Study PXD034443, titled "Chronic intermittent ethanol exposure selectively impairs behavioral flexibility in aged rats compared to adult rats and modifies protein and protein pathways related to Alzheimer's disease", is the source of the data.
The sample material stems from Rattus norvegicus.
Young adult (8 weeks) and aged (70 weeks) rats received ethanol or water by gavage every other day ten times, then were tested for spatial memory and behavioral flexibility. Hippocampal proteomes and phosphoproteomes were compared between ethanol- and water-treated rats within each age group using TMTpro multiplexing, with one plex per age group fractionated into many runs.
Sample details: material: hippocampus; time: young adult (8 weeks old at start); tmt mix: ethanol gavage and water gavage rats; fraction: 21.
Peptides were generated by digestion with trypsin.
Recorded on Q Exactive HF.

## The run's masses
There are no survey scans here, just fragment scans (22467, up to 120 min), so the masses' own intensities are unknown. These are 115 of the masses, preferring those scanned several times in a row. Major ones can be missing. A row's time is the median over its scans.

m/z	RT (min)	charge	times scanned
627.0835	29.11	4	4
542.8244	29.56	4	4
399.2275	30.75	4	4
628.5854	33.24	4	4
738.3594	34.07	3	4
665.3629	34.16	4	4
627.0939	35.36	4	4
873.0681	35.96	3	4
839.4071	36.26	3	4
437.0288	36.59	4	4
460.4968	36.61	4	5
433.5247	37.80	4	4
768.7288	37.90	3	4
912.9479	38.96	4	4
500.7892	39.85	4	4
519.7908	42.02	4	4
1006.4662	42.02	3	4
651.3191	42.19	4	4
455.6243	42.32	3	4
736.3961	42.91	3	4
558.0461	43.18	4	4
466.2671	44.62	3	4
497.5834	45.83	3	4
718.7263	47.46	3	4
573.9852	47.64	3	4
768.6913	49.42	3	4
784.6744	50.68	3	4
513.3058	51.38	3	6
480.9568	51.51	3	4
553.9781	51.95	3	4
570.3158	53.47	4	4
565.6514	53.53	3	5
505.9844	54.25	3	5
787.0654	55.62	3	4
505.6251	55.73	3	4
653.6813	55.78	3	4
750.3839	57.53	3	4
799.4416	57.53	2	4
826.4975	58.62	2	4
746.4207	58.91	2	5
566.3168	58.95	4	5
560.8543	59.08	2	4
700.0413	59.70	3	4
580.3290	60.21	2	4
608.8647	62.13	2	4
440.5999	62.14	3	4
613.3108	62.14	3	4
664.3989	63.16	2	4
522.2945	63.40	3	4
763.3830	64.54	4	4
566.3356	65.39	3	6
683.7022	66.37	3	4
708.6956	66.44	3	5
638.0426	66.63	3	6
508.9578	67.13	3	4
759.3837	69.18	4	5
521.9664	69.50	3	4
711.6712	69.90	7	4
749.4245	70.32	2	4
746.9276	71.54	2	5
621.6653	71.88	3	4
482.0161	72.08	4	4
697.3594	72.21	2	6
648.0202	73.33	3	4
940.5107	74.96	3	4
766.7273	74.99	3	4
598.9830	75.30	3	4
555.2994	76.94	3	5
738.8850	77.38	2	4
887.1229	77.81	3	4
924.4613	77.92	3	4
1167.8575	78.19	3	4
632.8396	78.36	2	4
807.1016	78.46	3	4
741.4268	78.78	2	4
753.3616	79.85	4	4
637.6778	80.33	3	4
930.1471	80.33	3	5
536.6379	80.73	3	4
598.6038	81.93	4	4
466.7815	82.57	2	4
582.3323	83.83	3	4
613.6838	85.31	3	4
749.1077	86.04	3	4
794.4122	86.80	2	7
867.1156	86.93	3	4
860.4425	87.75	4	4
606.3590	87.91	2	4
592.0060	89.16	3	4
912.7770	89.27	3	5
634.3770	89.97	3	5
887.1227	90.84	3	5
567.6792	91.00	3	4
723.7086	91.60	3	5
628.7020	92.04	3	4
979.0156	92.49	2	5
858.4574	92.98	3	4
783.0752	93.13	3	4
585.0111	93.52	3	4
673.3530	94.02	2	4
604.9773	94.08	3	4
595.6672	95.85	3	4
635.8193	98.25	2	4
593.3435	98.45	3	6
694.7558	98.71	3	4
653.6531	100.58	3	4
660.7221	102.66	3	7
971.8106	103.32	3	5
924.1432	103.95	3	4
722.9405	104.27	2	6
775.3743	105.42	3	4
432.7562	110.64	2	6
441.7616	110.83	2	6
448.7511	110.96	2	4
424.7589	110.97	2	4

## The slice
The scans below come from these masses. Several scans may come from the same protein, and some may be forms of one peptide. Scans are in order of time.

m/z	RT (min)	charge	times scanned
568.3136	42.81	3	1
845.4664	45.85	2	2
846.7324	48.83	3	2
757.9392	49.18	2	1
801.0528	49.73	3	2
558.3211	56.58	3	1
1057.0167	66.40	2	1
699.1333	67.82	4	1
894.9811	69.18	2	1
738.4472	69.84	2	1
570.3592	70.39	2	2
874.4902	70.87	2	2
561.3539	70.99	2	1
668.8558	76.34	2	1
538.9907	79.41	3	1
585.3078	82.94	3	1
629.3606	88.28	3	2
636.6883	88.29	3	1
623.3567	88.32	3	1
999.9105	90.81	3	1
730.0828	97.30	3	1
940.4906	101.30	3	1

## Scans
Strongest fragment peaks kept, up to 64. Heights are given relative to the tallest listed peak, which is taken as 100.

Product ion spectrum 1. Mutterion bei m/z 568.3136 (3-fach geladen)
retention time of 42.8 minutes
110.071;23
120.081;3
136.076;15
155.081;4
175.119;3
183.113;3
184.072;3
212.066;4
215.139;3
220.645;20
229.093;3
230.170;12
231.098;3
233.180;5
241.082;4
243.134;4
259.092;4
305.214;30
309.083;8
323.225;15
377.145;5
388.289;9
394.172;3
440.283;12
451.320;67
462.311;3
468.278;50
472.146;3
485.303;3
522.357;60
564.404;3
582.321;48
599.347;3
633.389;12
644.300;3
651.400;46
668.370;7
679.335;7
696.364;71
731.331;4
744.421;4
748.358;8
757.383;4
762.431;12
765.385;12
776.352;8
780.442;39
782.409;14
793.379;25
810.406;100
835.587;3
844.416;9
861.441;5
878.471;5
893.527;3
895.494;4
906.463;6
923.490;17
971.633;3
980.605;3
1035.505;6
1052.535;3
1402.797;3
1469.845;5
Assignments: 451.320 = y1+ | 522.357 = y2+ | 651.400 = y3+ | 780.442 = y4+ | 893.527 = y5+ | 468.278 = b1+ | 582.321 = b2+ | 696.364 = b3+ | 810.406 = b4+ | 923.490 = b5+ | 1052.535 = b6+ | 633.389 = y3-H2O+ | 762.431 = y4-H2O+ | 679.335 = b3-NH3+ | 793.379 = b4-NH3+ | 906.463 = b5-NH3+ | 1035.505 = b6-NH3+ | 440.283 = a1+ | 668.370 = a3+ | 782.409 = a4+ | 895.494 = a5+ | 215.139 = int LE-CO | 229.093 = int NN | 231.098 = int EE-CO | 241.082 = int EE-H2O | 243.134 = int LE | 259.092 = int EE | 136.076 = Imm-Y | 305.214 = tag ion
Best candidate: (tmtpro)-YNNNLEEAK(tmtpro), firm
Source protein: P-type phospholipid transporter (Abcb1a, A0A9K3Y745)

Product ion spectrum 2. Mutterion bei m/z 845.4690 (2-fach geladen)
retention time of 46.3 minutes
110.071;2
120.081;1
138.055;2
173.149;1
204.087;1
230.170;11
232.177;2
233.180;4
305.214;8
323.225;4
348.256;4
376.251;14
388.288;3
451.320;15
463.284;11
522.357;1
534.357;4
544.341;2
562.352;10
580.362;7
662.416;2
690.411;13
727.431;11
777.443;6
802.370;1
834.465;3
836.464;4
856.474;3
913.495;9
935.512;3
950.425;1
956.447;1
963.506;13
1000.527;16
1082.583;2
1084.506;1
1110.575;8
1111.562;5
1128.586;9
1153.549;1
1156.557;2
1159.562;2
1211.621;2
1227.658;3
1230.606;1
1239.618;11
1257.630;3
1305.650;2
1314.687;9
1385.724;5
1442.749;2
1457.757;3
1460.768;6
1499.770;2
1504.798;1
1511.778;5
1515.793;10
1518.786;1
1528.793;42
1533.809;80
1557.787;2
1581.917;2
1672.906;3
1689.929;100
Assignments: 451.320 = y1+ | 580.362 = y2+ | 727.431 = y3+ | 856.474 = y4+ | 913.495 = y5+ | 1000.527 = y6+ | 1128.586 = y7+ | 1227.658 = y8+ | 1314.687 = y9+ | 376.251 = b1+ | 463.284 = b2+ | 562.352 = b3+ | 690.411 = b4+ | 777.443 = b5+ | 834.465 = b6+ | 963.506 = b7+ | 1110.575 = b8+ | 1239.618 = b9+ | 1111.562 = y7-NH3+ | 544.341 = b3-H2O+ | 348.256 = a1+ | 534.357 = a3+ | 662.416 = a4+ | 935.512 = a7+ | 1082.583 = a8+ | 1211.621 = a9+ | 836.464 = prec-H2O++ | 1689.929 = prec+ | 120.081 = Imm-F | 305.214 = tag ion
Best candidate: (tmtpro)-ASVQSGEFEK(tmtpro), firm
Source protein: Adenomatous polyposis coli protein (Apc, P70478)

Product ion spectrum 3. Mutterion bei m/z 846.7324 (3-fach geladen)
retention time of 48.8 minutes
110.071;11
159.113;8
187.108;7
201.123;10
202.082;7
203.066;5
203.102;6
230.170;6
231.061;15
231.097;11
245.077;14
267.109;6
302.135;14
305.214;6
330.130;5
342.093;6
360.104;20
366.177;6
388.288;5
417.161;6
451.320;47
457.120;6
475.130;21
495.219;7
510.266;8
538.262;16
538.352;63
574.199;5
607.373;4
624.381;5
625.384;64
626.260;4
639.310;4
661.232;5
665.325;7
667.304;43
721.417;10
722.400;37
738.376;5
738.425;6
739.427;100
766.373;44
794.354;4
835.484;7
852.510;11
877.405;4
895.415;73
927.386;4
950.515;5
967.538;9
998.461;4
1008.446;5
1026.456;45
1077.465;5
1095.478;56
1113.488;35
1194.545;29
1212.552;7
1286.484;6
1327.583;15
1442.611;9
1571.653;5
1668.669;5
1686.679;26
Assignments: 451.320 = y1+ | 538.352 = y2+ | 625.384 = y3+ | 739.427 = y4+ | 852.510 = y5+ | 967.538 = y6+ | 231.097 = b2+ | 302.135 = b3+ | 538.262 = b5+ | 667.304 = b6+ | 766.373 = b7+ | 895.415 = b8+ | 1026.456 = b9+ | 1113.488 = b10+ | 1212.552 = b11+ | 1327.583 = b12+ | 1442.611 = b13+ | 1571.653 = b14+ | 1686.679 = b15+ | 607.373 = y3-H2O+ | 721.417 = y4-H2O+ | 722.400 = y4-NH3+ | 835.484 = y5-NH3+ | 950.515 = y6-NH3+ | 877.405 = b8-H2O+ | 1008.446 = b9-H2O+ | 1095.478 = b10-H2O+ | 1194.545 = b11-H2O+ | 1668.669 = b15-H2O+ | 203.102 = a2+ | 510.266 = a5+ | 639.310 = a6+ | 738.376 = a7+ | 998.461 = a9+ | 159.113 = int SV-CO | 187.108 = int SV | 202.082 = int NS | 203.066 = int DD-CO | 231.061 = int DD | 245.077 = int DE | 267.109 = int HE | 330.130 = int VDD | 342.093 = int DDE-H2O | 360.104 = int DDE | 366.177 = int VHE | 417.161 = int SVDD | 475.130 = int DDED | 495.219 = int HEVE | 110.071 = Imm-H | 305.214 = tag ion
Best candidate: TEAVHEVEMSVDDEDINSSK(tmtpro), firm
Source protein: Anillin, actin binding protein (Anln, A0A8I6AE50)

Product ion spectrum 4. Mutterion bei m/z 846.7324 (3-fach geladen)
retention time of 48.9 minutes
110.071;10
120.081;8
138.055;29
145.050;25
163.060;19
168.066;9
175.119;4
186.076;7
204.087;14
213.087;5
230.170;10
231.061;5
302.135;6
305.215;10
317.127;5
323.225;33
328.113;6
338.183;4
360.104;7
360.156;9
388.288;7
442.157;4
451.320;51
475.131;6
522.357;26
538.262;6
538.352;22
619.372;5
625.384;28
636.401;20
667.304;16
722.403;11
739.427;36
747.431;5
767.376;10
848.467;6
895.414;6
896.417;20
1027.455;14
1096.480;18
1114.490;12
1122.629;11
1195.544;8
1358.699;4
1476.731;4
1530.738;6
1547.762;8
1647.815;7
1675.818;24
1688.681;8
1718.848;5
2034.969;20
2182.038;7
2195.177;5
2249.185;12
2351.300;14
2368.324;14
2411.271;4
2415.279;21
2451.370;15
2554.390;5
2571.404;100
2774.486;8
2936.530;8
The same precursor as scan 3 and at about the same time. Recurring here: that scan's b3+, b5+, b6+, b8+, y1+, y2+, y3+ and y4+.
Assignments: 451.320 = y1+ | 538.352 = y2+ | 625.384 = y3+ | 739.427 = y4+ | 302.135 = b3+ | 538.262 = b5+ | 667.304 = b6+ | 895.414 = b8+ | 722.403 = y4-NH3+ | 213.087 = b2-H2O+ | 360.104 = int DDE | 475.131 = int DDED | 110.071 = Imm-H | 305.215 = tag ion
Best candidate: TEAVHEVEMSVDDEDINSSK(tmtpro), good
Source protein: Anillin, actin binding protein (Anln, A0A8I6AE50)

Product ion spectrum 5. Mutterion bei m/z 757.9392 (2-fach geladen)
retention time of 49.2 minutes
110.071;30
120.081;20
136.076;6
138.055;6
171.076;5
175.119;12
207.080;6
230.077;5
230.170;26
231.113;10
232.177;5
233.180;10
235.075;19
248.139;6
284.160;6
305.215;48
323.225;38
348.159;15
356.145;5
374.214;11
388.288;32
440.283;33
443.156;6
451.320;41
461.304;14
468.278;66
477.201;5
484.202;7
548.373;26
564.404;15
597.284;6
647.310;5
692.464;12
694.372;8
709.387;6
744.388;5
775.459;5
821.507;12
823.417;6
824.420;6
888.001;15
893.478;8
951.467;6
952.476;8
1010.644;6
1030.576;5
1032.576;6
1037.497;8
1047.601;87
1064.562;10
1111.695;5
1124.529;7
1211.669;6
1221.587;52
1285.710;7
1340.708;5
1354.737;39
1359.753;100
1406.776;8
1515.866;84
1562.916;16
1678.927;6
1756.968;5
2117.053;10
Assignments: 451.320 = y1+ | 564.404 = y2+ | 692.464 = y3+ | 821.507 = y4+ | 1047.601 = y6+ | 468.278 = b1+ | 694.372 = b3+ | 823.417 = b4+ | 951.467 = b5+ | 1064.562 = b6+ | 1030.576 = y6-NH3+ | 440.283 = a1+ | 356.145 = int PEE | 484.202 = int PEEQ | 597.284 = int PEEQL | 136.076 = Imm-Y | 305.215 = tag ion | 824.420 = b4+ iso1
Best candidate: (tmtpro)-YPEEQLK(tmtpro), firm
Source protein: Zinc fingers and homeoboxes protein 3 (Zhx3, Q80Z36)

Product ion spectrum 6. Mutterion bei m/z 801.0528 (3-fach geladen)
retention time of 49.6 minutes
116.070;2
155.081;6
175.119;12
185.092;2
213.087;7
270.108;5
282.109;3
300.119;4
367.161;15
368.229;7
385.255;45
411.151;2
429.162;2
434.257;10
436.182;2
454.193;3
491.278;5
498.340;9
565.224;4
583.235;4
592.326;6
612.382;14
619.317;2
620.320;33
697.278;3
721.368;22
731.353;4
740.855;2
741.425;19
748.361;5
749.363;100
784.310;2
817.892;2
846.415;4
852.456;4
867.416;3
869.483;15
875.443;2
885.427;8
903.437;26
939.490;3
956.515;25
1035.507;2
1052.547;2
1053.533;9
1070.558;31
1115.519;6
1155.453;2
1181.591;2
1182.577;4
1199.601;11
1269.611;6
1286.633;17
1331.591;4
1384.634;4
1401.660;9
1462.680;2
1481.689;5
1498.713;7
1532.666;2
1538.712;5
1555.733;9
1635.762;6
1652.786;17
Assignments: 175.119 = y1+ | 385.255 = y3+ | 498.340 = y4+ | 612.382 = y5+ | 741.425 = y6+ | 869.483 = y7+ | 956.515 = y8+ | 1070.558 = y9+ | 1199.601 = y10+ | 1286.633 = y11+ | 1401.660 = y12+ | 1498.713 = y13+ | 1555.733 = y14+ | 1652.786 = y15+ | 434.257 = b1+ | 491.278 = b2+ | 620.320 = b3+ | 749.363 = b4+ | 846.415 = b5+ | 903.437 = b6+ | 1115.519 = b8+ | 1331.591 = b10+ | 1532.666 = b12+ | 368.229 = y3-NH3+ | 852.456 = y7-NH3+ | 939.490 = y8-NH3+ | 1052.547 = y9-H2O+ | 1053.533 = y9-NH3+ | 1181.591 = y10-H2O+ | 1182.577 = y10-NH3+ | 1269.611 = y11-NH3+ | 1384.634 = y12-NH3+ | 1481.689 = y13-NH3+ | 740.855 = y13-H2O++ | 1538.712 = y14-NH3+ | 1635.762 = y15-NH3+ | 817.892 = y15-H2O++ | 731.353 = b4-H2O+ | 885.427 = b6-H2O+ | 592.326 = a3+ | 721.368 = a4+ | 875.443 = a6+ | 155.081 = int PG | 185.092 = int PD-CO | 213.087 = int PD | 270.108 = int GPD | 282.109 = int PDS-H2O | 300.119 = int PDS | 367.161 = int PGPD | 429.162 = int PDSE | 454.193 = int PGPDS | 583.235 = int PGPDSE
Best candidate: (tmtpro)-EGEEPGPDSENSQENLPLR, firm
Source protein: MAP kinase-activating death domain protein (Madd, O08873)

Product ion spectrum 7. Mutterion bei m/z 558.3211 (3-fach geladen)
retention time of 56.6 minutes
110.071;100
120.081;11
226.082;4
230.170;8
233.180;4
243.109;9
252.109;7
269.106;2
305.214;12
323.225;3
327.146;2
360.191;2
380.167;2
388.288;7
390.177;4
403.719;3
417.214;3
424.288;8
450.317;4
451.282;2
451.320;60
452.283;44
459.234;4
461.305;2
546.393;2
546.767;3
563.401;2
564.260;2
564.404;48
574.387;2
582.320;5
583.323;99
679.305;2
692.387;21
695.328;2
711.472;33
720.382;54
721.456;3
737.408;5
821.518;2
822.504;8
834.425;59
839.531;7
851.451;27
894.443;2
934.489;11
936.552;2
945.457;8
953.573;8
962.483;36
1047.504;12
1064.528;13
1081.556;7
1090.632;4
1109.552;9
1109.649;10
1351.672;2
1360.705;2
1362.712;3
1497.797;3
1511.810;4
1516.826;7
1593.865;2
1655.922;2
Assignments: 451.320 = y1+ | 564.404 = y2+ | 711.472 = y3+ | 839.531 = y4+ | 953.573 = y5+ | 1090.632 = y6+ | 452.283 = b1+ | 583.323 = b2+ | 720.382 = b3+ | 834.425 = b4+ | 962.483 = b5+ | 1109.552 = b6+ | 546.393 = y2-H2O+ | 821.518 = y4-H2O+ | 822.504 = y4-NH3+ | 936.552 = y5-NH3+ | 945.457 = b5-NH3+ | 546.767 = b6-NH3++ | 424.288 = a1+ | 692.387 = a3+ | 934.489 = a5+ | 1081.556 = a6+ | 243.109 = int NQ | 252.109 = int HN | 269.106 = int MH | 380.167 = int HNQ | 390.177 = int NQF | 110.071 = Imm-H | 120.081 = Imm-F | 305.214 = tag ion
Best candidate: (tmtpro)-FMHNQFLK(tmtpro), firm
Source protein: a variant or close relative of MAP kinase-activating death domain protein (Madd, O08873)

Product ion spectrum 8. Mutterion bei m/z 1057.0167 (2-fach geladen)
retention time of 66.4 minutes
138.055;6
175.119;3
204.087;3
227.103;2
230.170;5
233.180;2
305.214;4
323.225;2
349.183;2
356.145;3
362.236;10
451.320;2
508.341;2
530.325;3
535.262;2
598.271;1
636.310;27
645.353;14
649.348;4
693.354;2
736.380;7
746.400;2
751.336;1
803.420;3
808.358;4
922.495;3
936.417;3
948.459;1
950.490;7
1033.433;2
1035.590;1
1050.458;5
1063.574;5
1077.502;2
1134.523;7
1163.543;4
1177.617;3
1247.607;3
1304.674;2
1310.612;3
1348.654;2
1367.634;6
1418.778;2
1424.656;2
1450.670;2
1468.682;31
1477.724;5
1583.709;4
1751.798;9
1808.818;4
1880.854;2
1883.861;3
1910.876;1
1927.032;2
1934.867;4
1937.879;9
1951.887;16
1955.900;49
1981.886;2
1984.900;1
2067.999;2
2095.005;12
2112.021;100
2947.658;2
Assignments: 175.119 = y1+ | 349.183 = y3+ | 535.262 = y4+ | 636.310 = y5+ | 751.336 = y6+ | 808.358 = y7+ | 936.417 = y8+ | 1050.458 = y9+ | 1163.543 = y10+ | 1310.612 = y11+ | 1367.634 = y12+ | 1468.682 = y13+ | 1583.709 = y14+ | 1751.798 = y16+ | 362.236 = b1+ | 530.325 = b3+ | 645.353 = b4+ | 746.400 = b5+ | 803.420 = b6+ | 950.490 = b7+ | 1063.574 = b8+ | 1177.617 = b9+ | 1477.724 = b12+ | 1033.433 = y9-NH3+ | 1450.670 = y13-H2O+ | 922.495 = a7+ | 305.214 = tag ion
Best candidate: (tmtpro)-GPADTGFLNQGDTWSSR, firm
Source protein: RCG57798, isoform CRA_a (rCG_57798, A6JHL9)

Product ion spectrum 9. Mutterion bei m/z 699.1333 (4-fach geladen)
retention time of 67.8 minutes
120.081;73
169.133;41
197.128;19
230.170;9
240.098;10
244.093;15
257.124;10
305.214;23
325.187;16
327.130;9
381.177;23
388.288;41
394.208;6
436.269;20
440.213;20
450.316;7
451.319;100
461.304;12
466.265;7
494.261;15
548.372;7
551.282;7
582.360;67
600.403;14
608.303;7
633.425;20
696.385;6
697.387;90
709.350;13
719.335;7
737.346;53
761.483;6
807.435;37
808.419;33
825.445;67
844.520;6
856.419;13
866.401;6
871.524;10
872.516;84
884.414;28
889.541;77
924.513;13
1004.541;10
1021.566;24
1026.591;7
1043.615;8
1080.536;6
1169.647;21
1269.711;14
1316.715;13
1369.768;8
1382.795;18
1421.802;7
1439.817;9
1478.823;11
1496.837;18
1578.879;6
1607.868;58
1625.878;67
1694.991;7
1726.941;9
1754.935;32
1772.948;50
Assignments: 451.319 = y1+ | 582.360 = y2+ | 697.387 = y3+ | 825.445 = y4+ | 924.513 = y5+ | 1021.566 = y6+ | 257.124 = b2+ | 889.541 = b5+ | 1043.615 = b7+ | 1269.711 = b9+ | 1382.795 = b10+ | 1439.817 = b11+ | 1496.837 = b12+ | 1625.878 = b13+ | 1772.948 = b14+ | 807.435 = y4-H2O+ | 808.419 = y4-NH3+ | 1004.541 = y6-NH3+ | 240.098 = b2-NH3+ | 327.130 = b3-NH3+ | 440.213 = b4-NH3+ | 871.524 = b5-H2O+ | 872.516 = b5-NH3+ | 436.269 = b5-H2O++ | 1026.591 = b7-NH3+ | 1421.802 = b11-H2O+ | 1478.823 = b12-H2O+ | 1607.868 = b13-H2O+ | 1754.935 = b14-H2O+ | 169.133 = int PV-CO | 197.128 = int PV | 244.093 = int QD | 325.187 = int PVQ | 381.177 = int PGPE | 494.261 = int PGPEL | 551.282 = int PGPELG | 633.425 = int SIK(tmtpro) | 761.483 = int QSIK(tmtpro) | 120.081 = Imm-F | 305.214 = tag ion
Best candidate: QQSIK(tmtpro)PGPELGGEFPVQDMK(tmtpro), firm
Source protein: MAP kinase-activating death domain protein (Madd, O08873)

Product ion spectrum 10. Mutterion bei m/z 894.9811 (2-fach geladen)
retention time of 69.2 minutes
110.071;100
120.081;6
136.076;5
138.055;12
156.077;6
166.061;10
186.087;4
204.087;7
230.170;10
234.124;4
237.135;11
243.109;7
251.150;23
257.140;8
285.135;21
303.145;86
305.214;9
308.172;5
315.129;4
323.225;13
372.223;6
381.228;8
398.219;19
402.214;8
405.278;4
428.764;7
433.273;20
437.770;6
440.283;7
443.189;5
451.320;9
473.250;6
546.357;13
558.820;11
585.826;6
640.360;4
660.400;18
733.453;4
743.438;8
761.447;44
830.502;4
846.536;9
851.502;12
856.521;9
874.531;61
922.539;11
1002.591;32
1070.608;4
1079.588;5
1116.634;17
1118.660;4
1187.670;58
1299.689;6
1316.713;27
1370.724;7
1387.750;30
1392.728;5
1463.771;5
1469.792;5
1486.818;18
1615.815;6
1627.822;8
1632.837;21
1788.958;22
Assignments: 303.145 = y2+ | 402.214 = y3+ | 473.250 = y4+ | 433.273 = b1+ | 546.357 = b2+ | 660.400 = b3+ | 761.447 = b4+ | 874.531 = b5+ | 1002.591 = b6+ | 1116.634 = b7+ | 1187.670 = b8+ | 1316.713 = b9+ | 1387.750 = b10+ | 1486.818 = b11+ | 285.135 = y2-H2O+ | 743.438 = b4-H2O+ | 856.521 = b5-H2O+ | 1299.689 = b9-NH3+ | 1370.724 = b10-NH3+ | 1469.792 = b11-NH3+ | 405.278 = a1+ | 733.453 = a4+ | 846.536 = a5+ | 1788.958 = prec+ | 186.087 = int NA | 237.135 = int VH | 243.109 = int QN | 308.172 = int AVH | 315.129 = int NAE | 443.189 = int QNAE | 110.071 = Imm-H | 120.081 = Imm-F | 305.214 = tag ion
Best candidate: (tmtpro)-QLNTIQNAEAVHF, firm
Source protein: 4-aminobutyrate aminotransferase, mitochondrial (Abat, P50554)

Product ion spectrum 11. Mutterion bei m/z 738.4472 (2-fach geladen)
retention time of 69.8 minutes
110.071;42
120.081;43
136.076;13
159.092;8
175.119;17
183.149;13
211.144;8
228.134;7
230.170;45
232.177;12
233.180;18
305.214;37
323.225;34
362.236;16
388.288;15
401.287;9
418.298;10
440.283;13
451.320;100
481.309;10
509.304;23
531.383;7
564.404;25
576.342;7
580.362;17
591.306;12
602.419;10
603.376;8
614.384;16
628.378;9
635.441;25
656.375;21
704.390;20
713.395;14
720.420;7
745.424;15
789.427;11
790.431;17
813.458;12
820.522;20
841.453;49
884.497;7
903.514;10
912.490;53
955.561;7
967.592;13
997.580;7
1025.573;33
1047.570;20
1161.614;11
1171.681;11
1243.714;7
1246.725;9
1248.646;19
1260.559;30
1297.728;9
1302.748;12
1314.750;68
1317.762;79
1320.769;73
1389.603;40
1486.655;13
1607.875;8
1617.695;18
Assignments: 451.320 = y1+ | 564.404 = y2+ | 635.441 = y3+ | 820.522 = y5+ | 967.592 = y6+ | 362.236 = b1+ | 509.304 = b2+ | 656.375 = b3+ | 713.395 = b4+ | 841.453 = b5+ | 912.490 = b6+ | 1025.573 = b7+ | 481.309 = a2+ | 628.378 = a3+ | 813.458 = a5+ | 884.497 = a6+ | 997.580 = a7+ | 120.081 = Imm-F | 305.214 = tag ion
Best candidate: (tmtpro)-GFFGQAIK(tmtpro), firm
Source protein: LIM domain kinase 2 (Limk2, P53670)

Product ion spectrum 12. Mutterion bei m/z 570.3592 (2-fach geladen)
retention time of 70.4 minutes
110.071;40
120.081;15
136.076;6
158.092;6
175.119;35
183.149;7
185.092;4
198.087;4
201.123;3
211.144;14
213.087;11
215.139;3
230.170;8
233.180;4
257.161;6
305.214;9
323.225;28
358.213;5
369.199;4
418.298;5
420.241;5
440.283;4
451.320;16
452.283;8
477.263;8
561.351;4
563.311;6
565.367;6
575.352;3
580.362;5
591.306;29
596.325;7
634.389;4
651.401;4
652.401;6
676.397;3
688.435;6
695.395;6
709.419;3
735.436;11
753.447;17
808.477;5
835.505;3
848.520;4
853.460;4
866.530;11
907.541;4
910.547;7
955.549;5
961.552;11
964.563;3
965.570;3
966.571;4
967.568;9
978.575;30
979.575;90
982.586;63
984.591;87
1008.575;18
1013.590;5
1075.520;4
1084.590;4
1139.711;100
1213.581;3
Assignments: 175.119 = y1+ | 575.352 = y5+ | 688.435 = y6+ | 452.283 = b1+ | 565.367 = b2+ | 652.401 = b3+ | 753.447 = b4+ | 866.530 = b5+ | 158.092 = y1-NH3+ | 257.161 = y2-NH3+ | 634.389 = b3-H2O+ | 735.436 = b4-H2O+ | 848.520 = b5-H2O+ | 561.351 = prec-H2O++ | 1139.711 = prec+ | 120.081 = Imm-F | 305.214 = tag ion
Best candidate: (tmtpro)-FISTLVR, firm
Source protein: C2 calcium-dependent domain containing 2 (C2cd2, A6IQH6)

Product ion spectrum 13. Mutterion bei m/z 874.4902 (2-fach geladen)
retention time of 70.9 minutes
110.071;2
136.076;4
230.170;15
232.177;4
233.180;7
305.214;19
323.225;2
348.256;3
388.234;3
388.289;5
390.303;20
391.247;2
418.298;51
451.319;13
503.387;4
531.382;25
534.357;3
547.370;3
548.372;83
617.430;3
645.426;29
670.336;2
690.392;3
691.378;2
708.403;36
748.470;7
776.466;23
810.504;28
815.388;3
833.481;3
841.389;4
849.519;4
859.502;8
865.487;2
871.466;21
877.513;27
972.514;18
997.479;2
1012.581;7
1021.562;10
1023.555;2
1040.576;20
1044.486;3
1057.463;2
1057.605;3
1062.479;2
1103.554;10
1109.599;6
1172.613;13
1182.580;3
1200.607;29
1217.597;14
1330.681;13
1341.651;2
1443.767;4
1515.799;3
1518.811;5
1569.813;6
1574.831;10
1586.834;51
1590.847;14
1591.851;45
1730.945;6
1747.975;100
Assignments: 451.319 = y1+ | 548.372 = y2+ | 708.403 = y3+ | 871.466 = y4+ | 972.514 = y5+ | 1103.554 = y6+ | 1217.597 = y7+ | 1330.681 = y8+ | 418.298 = b1+ | 531.382 = b2+ | 645.426 = b3+ | 776.466 = b4+ | 877.513 = b5+ | 1040.576 = b6+ | 1200.607 = b7+ | 690.392 = y3-H2O+ | 691.378 = y3-NH3+ | 859.502 = b5-H2O+ | 1023.555 = b6-NH3+ | 390.303 = a1+ | 503.387 = a2+ | 617.430 = a3+ | 748.470 = a4+ | 849.519 = a5+ | 1012.581 = a6+ | 1172.613 = a7+ | 865.487 = prec-H2O++ | 1747.975 = prec+ | 136.076 = Imm-Y | 305.214 = tag ion
Best candidate: (tmtpro)-LINMTYC(cam)PK(tmtpro), firm
Source protein: MAP kinase-activating death domain protein (Madd, O08873)

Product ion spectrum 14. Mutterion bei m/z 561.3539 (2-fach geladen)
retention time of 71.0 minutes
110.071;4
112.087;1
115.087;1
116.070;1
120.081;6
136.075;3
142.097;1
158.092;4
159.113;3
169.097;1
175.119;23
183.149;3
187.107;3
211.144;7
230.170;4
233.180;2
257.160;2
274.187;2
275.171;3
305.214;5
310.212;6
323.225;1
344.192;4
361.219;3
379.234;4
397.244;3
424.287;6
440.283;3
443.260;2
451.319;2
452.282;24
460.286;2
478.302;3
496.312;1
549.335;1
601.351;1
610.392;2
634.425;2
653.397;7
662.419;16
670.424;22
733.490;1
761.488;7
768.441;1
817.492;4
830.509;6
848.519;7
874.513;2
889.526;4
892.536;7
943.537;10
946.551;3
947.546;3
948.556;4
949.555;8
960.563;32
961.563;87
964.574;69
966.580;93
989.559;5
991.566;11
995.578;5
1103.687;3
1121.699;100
Assignments: 175.119 = y1+ | 274.187 = y2+ | 361.219 = y3+ | 460.286 = y4+ | 670.424 = y6+ | 452.282 = b1+ | 549.335 = b2+ | 662.419 = b3+ | 761.488 = b4+ | 848.519 = b5+ | 158.092 = y1-NH3+ | 257.160 = y2-NH3+ | 344.192 = y3-NH3+ | 443.260 = y4-NH3+ | 653.397 = y6-NH3+ | 830.509 = b5-H2O+ | 424.287 = a1+ | 634.425 = a3+ | 733.490 = a4+ | 1121.699 = prec+ | 310.212 = int PLV | 397.244 = int PLVS | 496.312 = int PLVSV | 112.087 = Imm-R-NH3 | 120.081 = Imm-F | 305.214 = tag ion
Best candidate: (tmtpro)-FPLVSVR, firm
Source protein: FAD synthase (rCG_62600, A6J6F7)

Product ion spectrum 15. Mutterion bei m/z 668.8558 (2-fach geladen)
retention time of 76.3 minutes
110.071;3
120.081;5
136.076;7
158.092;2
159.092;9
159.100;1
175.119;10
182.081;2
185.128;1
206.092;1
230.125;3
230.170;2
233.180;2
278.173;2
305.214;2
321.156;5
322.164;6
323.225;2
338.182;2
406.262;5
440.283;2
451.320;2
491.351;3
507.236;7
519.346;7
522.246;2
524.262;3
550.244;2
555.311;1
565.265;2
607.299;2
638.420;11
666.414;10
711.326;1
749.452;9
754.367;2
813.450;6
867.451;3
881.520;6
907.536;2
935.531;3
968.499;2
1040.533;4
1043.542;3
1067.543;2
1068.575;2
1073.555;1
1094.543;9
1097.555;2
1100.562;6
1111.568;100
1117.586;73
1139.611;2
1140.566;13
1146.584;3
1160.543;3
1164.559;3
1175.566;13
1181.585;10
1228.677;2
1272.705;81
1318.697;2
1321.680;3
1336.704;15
Assignments: 175.119 = y1+ | 338.182 = y2+ | 524.262 = y3+ | 406.262 = b1+ | 519.346 = b2+ | 666.414 = b3+ | 813.450 = b4+ | 158.092 = y1-NH3+ | 321.156 = y2-NH3+ | 507.236 = y3-NH3+ | 607.299 = y4-CH4SO+ | 754.367 = y5-CH4SO+ | 867.451 = y6-CH4SO+ | 749.452 = b4-CH4SO+ | 935.531 = b5-CH4SO+ | 491.351 = a2+ | 638.420 = a3+ | 1336.704 = prec+ | 120.081 = Imm-F | 136.076 = Imm-Y | 159.092 = Imm-W | 305.214 = tag ion
Best candidate: (tmtpro)-TIFM(ox)WYR, firm
Source protein: 4-aminobutyrate aminotransferase, mitochondrial (Abat, P50554)

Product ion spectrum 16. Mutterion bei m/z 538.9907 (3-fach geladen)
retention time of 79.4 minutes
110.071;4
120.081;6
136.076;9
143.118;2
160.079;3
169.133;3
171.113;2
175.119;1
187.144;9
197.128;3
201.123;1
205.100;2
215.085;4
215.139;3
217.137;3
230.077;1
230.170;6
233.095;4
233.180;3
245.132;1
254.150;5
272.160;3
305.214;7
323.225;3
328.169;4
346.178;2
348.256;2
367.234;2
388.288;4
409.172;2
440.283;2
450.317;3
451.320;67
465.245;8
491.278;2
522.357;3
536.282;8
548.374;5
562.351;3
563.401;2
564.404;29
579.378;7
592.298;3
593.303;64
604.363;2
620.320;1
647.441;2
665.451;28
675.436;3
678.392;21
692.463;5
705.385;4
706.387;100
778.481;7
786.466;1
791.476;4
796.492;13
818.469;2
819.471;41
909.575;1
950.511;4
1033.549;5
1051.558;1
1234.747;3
Assignments: 451.320 = y1+ | 564.404 = y2+ | 665.451 = y3+ | 796.492 = y4+ | 909.575 = y5+ | 465.245 = b1+ | 536.282 = b2+ | 593.303 = b3+ | 706.387 = b4+ | 819.471 = b5+ | 950.511 = b6+ | 1051.558 = b7+ | 647.441 = y3-H2O+ | 778.481 = y4-H2O+ | 1033.549 = b7-H2O+ | 678.392 = a4+ | 791.476 = a5+ | 143.118 = int GL-CO | 171.113 = int GL | 187.144 = int TL-CO | 197.128 = int TL-H2O | 205.100 = int MT-CO | 215.085 = int MT-H2O | 215.139 = int TL | 217.137 = int LM-CO | 233.095 = int MT | 245.132 = int LM | 328.169 = int LMT-H2O | 346.178 = int LMT | 305.214 = tag ion
Best candidate: (tmtpro)-C(cam)AGLLMTLK(tmtpro), firm
Source protein: Argininosuccinate lyase (Asl, P20673)

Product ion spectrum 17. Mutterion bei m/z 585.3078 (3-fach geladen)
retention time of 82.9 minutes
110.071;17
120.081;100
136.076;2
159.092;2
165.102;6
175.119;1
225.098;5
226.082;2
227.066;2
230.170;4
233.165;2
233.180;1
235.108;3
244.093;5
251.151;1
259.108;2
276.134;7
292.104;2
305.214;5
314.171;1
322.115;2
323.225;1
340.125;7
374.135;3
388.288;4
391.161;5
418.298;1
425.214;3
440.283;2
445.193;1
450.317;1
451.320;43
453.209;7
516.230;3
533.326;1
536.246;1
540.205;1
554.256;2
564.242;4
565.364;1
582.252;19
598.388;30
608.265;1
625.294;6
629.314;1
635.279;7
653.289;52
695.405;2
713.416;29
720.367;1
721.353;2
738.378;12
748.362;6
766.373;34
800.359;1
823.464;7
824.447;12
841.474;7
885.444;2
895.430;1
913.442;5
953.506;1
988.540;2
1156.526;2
Assignments: 451.320 = y1+ | 598.388 = y2+ | 713.416 = y3+ | 841.474 = y4+ | 988.540 = y5+ | 225.098 = b2+ | 340.125 = b3+ | 453.209 = b4+ | 582.252 = b5+ | 653.289 = b6+ | 766.373 = b7+ | 913.442 = b8+ | 1156.526 = b10+ | 695.405 = y3-H2O+ | 823.464 = y4-H2O+ | 824.447 = y4-NH3+ | 322.115 = b3-H2O+ | 564.242 = b5-H2O+ | 635.279 = b6-H2O+ | 748.362 = b7-H2O+ | 895.430 = b8-H2O+ | 425.214 = a4+ | 554.256 = a5+ | 625.294 = a6+ | 738.378 = a7+ | 885.444 = a8+ | 244.093 = int QD | 276.134 = int FQ | 314.171 = int LEA | 391.161 = int FQD | 445.193 = int SDLE | 110.071 = Imm-H | 120.081 = Imm-F | 305.214 = tag ion
Best candidate: HSDLEALFQDFK(tmtpro), firm
Source protein: Similar to CG31653-PA, isoform CRA_a (Bltp3b, A6IFS5)

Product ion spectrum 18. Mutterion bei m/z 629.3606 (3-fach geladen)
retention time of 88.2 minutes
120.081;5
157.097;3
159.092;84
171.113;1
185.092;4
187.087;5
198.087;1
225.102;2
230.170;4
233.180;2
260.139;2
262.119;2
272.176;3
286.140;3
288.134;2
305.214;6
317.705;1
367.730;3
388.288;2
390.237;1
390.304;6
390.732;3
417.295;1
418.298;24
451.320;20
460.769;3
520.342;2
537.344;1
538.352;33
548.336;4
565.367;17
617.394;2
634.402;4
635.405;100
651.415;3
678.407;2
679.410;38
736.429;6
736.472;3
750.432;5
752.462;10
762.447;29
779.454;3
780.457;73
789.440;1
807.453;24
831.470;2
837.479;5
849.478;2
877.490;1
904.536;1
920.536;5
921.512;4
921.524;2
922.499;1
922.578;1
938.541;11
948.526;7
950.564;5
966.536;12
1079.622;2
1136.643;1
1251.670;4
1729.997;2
Assignments: 451.320 = y1+ | 538.352 = y2+ | 635.405 = y3+ | 750.432 = y4+ | 807.453 = y5+ | 920.536 = y6+ | 460.769 = y6++ | 418.298 = b1+ | 565.367 = b2+ | 679.410 = b3+ | 780.457 = b4+ | 966.536 = b5+ | 1079.622 = b6+ | 1136.643 = b7+ | 1251.670 = b8+ | 520.342 = y2-H2O+ | 617.394 = y3-H2O+ | 789.440 = y5-H2O+ | 762.447 = b4-H2O+ | 948.526 = b5-H2O+ | 390.304 = a1+ | 651.415 = a3+ | 752.462 = a4+ | 938.541 = a5+ | 157.097 = int PS-CO | 171.113 = int LG | 185.092 = int PS | 260.139 = int TW-CO | 262.119 = int FN | 286.140 = int LGD | 288.134 = int TW | 120.081 = Imm-F | 159.092 = Imm-W | 305.214 = tag ion
Best candidate: (tmtpro)-IFNTWLGDPSK(tmtpro), firm
Source protein: 4-aminobutyrate aminotransferase, mitochondrial (Abat, P50554)

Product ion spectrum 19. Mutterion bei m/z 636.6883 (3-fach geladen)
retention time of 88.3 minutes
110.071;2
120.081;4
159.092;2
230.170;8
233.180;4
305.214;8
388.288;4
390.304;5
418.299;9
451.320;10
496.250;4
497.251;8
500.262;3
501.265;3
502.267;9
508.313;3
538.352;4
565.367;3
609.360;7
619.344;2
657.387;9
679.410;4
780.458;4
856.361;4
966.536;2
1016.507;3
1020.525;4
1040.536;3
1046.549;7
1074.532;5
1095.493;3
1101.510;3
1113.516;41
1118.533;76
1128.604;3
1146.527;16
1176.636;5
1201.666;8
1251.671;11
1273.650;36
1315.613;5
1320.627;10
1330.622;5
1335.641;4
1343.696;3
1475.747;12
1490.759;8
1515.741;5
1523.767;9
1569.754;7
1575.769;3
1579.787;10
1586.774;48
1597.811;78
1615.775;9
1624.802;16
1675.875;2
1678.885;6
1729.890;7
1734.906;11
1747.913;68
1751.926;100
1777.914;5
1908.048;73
Assignments: 451.320 = y1+ | 538.352 = y2+ | 1128.604 = y7+ | 1343.696 = y9+ | 1490.759 = y10+ | 418.299 = b1+ | 565.367 = b2+ | 679.410 = b3+ | 780.458 = b4+ | 966.536 = b5+ | 1273.650 = b8+ | 390.304 = a1+ | 1908.048 = prec+ | 120.081 = Imm-F | 159.092 = Imm-W | 305.214 = tag ion
Best candidate: (tmtpro)-IFNTWLGDPSK(tmtpro) plus a sodium ion in place of a proton (+21.982 Da), site not determined, tentative
Source protein: 4-aminobutyrate aminotransferase, mitochondrial (Abat, P50554), if the peptide is right

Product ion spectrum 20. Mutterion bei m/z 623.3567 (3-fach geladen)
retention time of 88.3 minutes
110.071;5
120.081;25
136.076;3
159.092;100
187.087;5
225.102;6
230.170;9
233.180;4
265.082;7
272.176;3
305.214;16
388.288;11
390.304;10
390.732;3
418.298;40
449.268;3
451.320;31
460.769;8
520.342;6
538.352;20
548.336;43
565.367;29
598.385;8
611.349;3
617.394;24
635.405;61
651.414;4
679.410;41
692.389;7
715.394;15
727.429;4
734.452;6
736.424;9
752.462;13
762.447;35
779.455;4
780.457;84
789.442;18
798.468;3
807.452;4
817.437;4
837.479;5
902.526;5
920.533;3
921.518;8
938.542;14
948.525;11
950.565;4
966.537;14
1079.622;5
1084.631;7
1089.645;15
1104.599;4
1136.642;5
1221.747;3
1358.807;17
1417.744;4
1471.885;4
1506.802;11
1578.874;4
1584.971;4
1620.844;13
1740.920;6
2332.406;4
Assignments: no ion series assigned
Best candidate: unknown

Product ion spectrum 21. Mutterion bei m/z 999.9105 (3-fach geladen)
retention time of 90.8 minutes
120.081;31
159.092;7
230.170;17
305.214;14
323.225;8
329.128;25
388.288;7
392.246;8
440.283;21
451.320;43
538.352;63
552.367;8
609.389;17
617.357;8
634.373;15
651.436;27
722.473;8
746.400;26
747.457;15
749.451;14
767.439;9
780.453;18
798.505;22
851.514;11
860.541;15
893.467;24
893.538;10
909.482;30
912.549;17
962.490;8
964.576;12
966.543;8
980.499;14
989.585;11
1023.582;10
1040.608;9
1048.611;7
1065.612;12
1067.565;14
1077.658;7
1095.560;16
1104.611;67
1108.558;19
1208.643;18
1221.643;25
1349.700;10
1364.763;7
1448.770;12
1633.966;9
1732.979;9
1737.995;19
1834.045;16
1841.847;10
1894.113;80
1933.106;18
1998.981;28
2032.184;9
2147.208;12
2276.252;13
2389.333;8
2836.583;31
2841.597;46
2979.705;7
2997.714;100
Assignments: 451.320 = y1+ | 538.352 = y2+ | 609.389 = y3+ | 722.473 = y4+ | 851.514 = y5+ | 966.543 = y6+ | 1065.612 = y7+ | 1364.763 = y10+ | 1894.113 = y12+ | 392.246 = b1+ | 634.373 = b3+ | 747.457 = b4+ | 860.541 = b5+ | 989.585 = b6+ | 1104.611 = b7+ | 1633.966 = b9+ | 1834.045 = b11+ | 1933.106 = b12+ | 2032.184 = b13+ | 2147.208 = b14+ | 2276.252 = b15+ | 2389.333 = b16+ | 2997.714 = prec+ | 305.214 = tag ion
Best candidate: (tmtpro)-SLELLEDPK(tmtpro)AEVVDEIASK(tmtpro), firm
Source protein: Nuclear protein localization protein 4 homolog (Nploc4, Q9ES54)

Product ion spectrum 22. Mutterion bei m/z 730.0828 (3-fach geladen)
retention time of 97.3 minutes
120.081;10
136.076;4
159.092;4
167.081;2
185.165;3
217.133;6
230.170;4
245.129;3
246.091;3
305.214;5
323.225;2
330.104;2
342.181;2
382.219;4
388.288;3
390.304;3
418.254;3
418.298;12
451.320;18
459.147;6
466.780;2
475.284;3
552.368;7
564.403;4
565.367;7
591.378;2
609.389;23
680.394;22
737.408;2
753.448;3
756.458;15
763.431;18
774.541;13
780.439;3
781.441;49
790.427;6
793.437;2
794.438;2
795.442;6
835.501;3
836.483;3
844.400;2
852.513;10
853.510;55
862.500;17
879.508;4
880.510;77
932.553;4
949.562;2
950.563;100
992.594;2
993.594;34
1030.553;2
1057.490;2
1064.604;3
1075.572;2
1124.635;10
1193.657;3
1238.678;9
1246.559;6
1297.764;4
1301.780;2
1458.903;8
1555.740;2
Assignments: 451.320 = y1+ | 552.368 = y2+ | 609.389 = y3+ | 756.458 = y4+ | 853.510 = y5+ | 950.563 = y6+ | 1064.604 = y7+ | 418.298 = b1+ | 565.367 = b2+ | 680.394 = b3+ | 781.441 = b4+ | 880.510 = b5+ | 993.594 = b6+ | 1124.635 = b7+ | 1238.678 = b8+ | 591.378 = y3-H2O+ | 835.501 = y5-H2O+ | 836.483 = y5-NH3+ | 418.254 = y5-H2O++ | 932.553 = y6-H2O+ | 466.780 = y6-H2O++ | 763.431 = b4-H2O+ | 862.500 = b5-H2O+ | 390.304 = a1+ | 753.448 = a4+ | 852.513 = a5+ | 217.133 = int PF-CO | 245.129 = int PF | 246.091 = int MN | 342.181 = int PPF | 120.081 = Imm-F | 305.214 = tag ion
Best candidate: (tmtpro)-LFDTVIMNPPFGTK(tmtpro), firm
Source protein: Methyltransferase-like protein 5 (Mettl5, A0A8I6AKX6)

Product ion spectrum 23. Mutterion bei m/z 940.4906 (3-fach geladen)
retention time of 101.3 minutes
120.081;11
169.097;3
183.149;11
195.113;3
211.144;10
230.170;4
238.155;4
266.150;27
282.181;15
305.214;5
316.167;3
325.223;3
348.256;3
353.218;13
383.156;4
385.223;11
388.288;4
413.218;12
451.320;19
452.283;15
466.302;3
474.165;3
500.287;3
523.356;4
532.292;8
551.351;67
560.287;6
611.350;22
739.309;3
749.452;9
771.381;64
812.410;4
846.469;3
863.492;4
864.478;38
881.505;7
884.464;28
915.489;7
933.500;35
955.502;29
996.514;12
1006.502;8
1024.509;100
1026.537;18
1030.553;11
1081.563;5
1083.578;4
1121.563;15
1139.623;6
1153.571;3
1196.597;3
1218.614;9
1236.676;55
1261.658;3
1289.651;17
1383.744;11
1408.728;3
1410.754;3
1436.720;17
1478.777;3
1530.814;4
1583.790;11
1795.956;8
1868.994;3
Assignments: 451.320 = y1+ | 611.350 = y2+ | 771.381 = y3+ | 884.464 = y4+ | 955.502 = y5+ | 1026.537 = y6+ | 1139.623 = y7+ | 1236.676 = y8+ | 1383.744 = y9+ | 1530.814 = y10+ | 1795.956 = y13+ | 452.283 = b1+ | 551.351 = b2+ | 749.452 = b4+ | 864.478 = b5+ | 1024.509 = b6+ | 1121.563 = b7+ | 1218.614 = b8+ | 1289.651 = b9+ | 1436.720 = b10+ | 1583.790 = b11+ | 846.469 = b5-H2O+ | 1006.502 = b6-H2O+ | 523.356 = a2+ | 996.514 = a6+ | 1261.658 = a9+ | 1408.728 = a10+ | 169.097 = int PA | 183.149 = int PL-CO | 195.113 = int PP | 211.144 = int PL | 266.150 = int PPA | 282.181 = int PLA | 316.167 = int PAF | 353.218 = int PLAA | 413.218 = int PPAF | 466.302 = int PLAAI | 474.165 = int PTDC(cam) | 560.287 = int PPAFF | 120.081 = Imm-F | 305.214 = tag ion
Best candidate: (tmtpro)-FVPTDC(cam)PPAFFPLAAIC(cam)C(cam)K(tmtpro), firm
Source protein: LIM domain kinase 2 (Limk2, P53670)

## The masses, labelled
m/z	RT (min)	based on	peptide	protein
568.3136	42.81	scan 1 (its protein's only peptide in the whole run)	(tmtpro)-YNNNLEEAK(tmtpro)	Abcb1a (rests on one peptide)
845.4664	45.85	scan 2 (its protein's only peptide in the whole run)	(tmtpro)-ASVQSGEFEK(tmtpro)	Apc (rests on one peptide)
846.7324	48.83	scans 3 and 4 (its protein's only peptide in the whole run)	TEAVHEVEMSVDDEDINSSK(tmtpro)	Anln (rests on one peptide)
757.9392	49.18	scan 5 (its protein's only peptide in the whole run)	(tmtpro)-YPEEQLK(tmtpro)	Zhx3 (rests on one peptide)
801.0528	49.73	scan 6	(tmtpro)-EGEEPGPDSENSQENLPLR	Madd
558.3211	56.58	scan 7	(tmtpro)-FMHNQFLK(tmtpro)	a variant or close relative of Madd
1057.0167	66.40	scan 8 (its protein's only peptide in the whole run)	(tmtpro)-GPADTGFLNQGDTWSSR	RCG57798, isoform CRA_a (A6JHL9) (rests on one peptide)
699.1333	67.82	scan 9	QQSIK(tmtpro)PGPELGGEFPVQDMK(tmtpro)	Madd
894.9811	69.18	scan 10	(tmtpro)-QLNTIQNAEAVHF	Abat
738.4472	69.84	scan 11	(tmtpro)-GFFGQAIK(tmtpro)	Limk2
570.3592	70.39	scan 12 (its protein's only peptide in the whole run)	(tmtpro)-FISTLVR	C2cd2 (rests on one peptide)
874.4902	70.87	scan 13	(tmtpro)-LINMTYC(cam)PK(tmtpro)	Madd
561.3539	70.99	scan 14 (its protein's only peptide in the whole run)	(tmtpro)-FPLVSVR	FAD synthase (A6J6F7) (rests on one peptide)
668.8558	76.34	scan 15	(tmtpro)-TIFM(ox)WYR	Abat
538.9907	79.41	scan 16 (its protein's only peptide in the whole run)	(tmtpro)-C(cam)AGLLMTLK(tmtpro)	Asl (rests on one peptide)
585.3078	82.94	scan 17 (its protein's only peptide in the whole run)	HSDLEALFQDFK(tmtpro)	Bltp3b (rests on one peptide)
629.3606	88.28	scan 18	(tmtpro)-IFNTWLGDPSK(tmtpro)	Abat
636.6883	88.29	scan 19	(tmtpro)-IFNTWLGDPSK(tmtpro) with a sodium ion in place of a proton (+21.982 Da); the site is not settled (only a guess)	Abat, if the peptide is right
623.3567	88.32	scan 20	not assigned	-
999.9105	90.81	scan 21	(tmtpro)-SLELLEDPK(tmtpro)AEVVDEIASK(tmtpro)	Nploc4
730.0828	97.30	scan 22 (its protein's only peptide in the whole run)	(tmtpro)-LFDTVIMNPPFGTK(tmtpro)	Mettl5 (rests on one peptide)
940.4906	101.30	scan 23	(tmtpro)-FVPTDC(cam)PPAFFPLAAIC(cam)C(cam)K(tmtpro)	Limk2

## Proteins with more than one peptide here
- Scans 6, 7, 9 and 13: 4 peptides of MAP kinase-activating death domain protein (Madd, O08873) or of its close relatives.
- Scans 10, 15 and 18: 3 peptides of 4-aminobutyrate aminotransferase, mitochondrial (Abat, P50554). These scans cover residues 61-73, 174-180 and 378-388 of its 500 residues. Scan 19 may belong here too.
- Scans 11 and 23: 2 peptides of LIM domain kinase 2 (Limk2, P53670). These scans cover residues 340-347 and 567-585 of its 638 residues.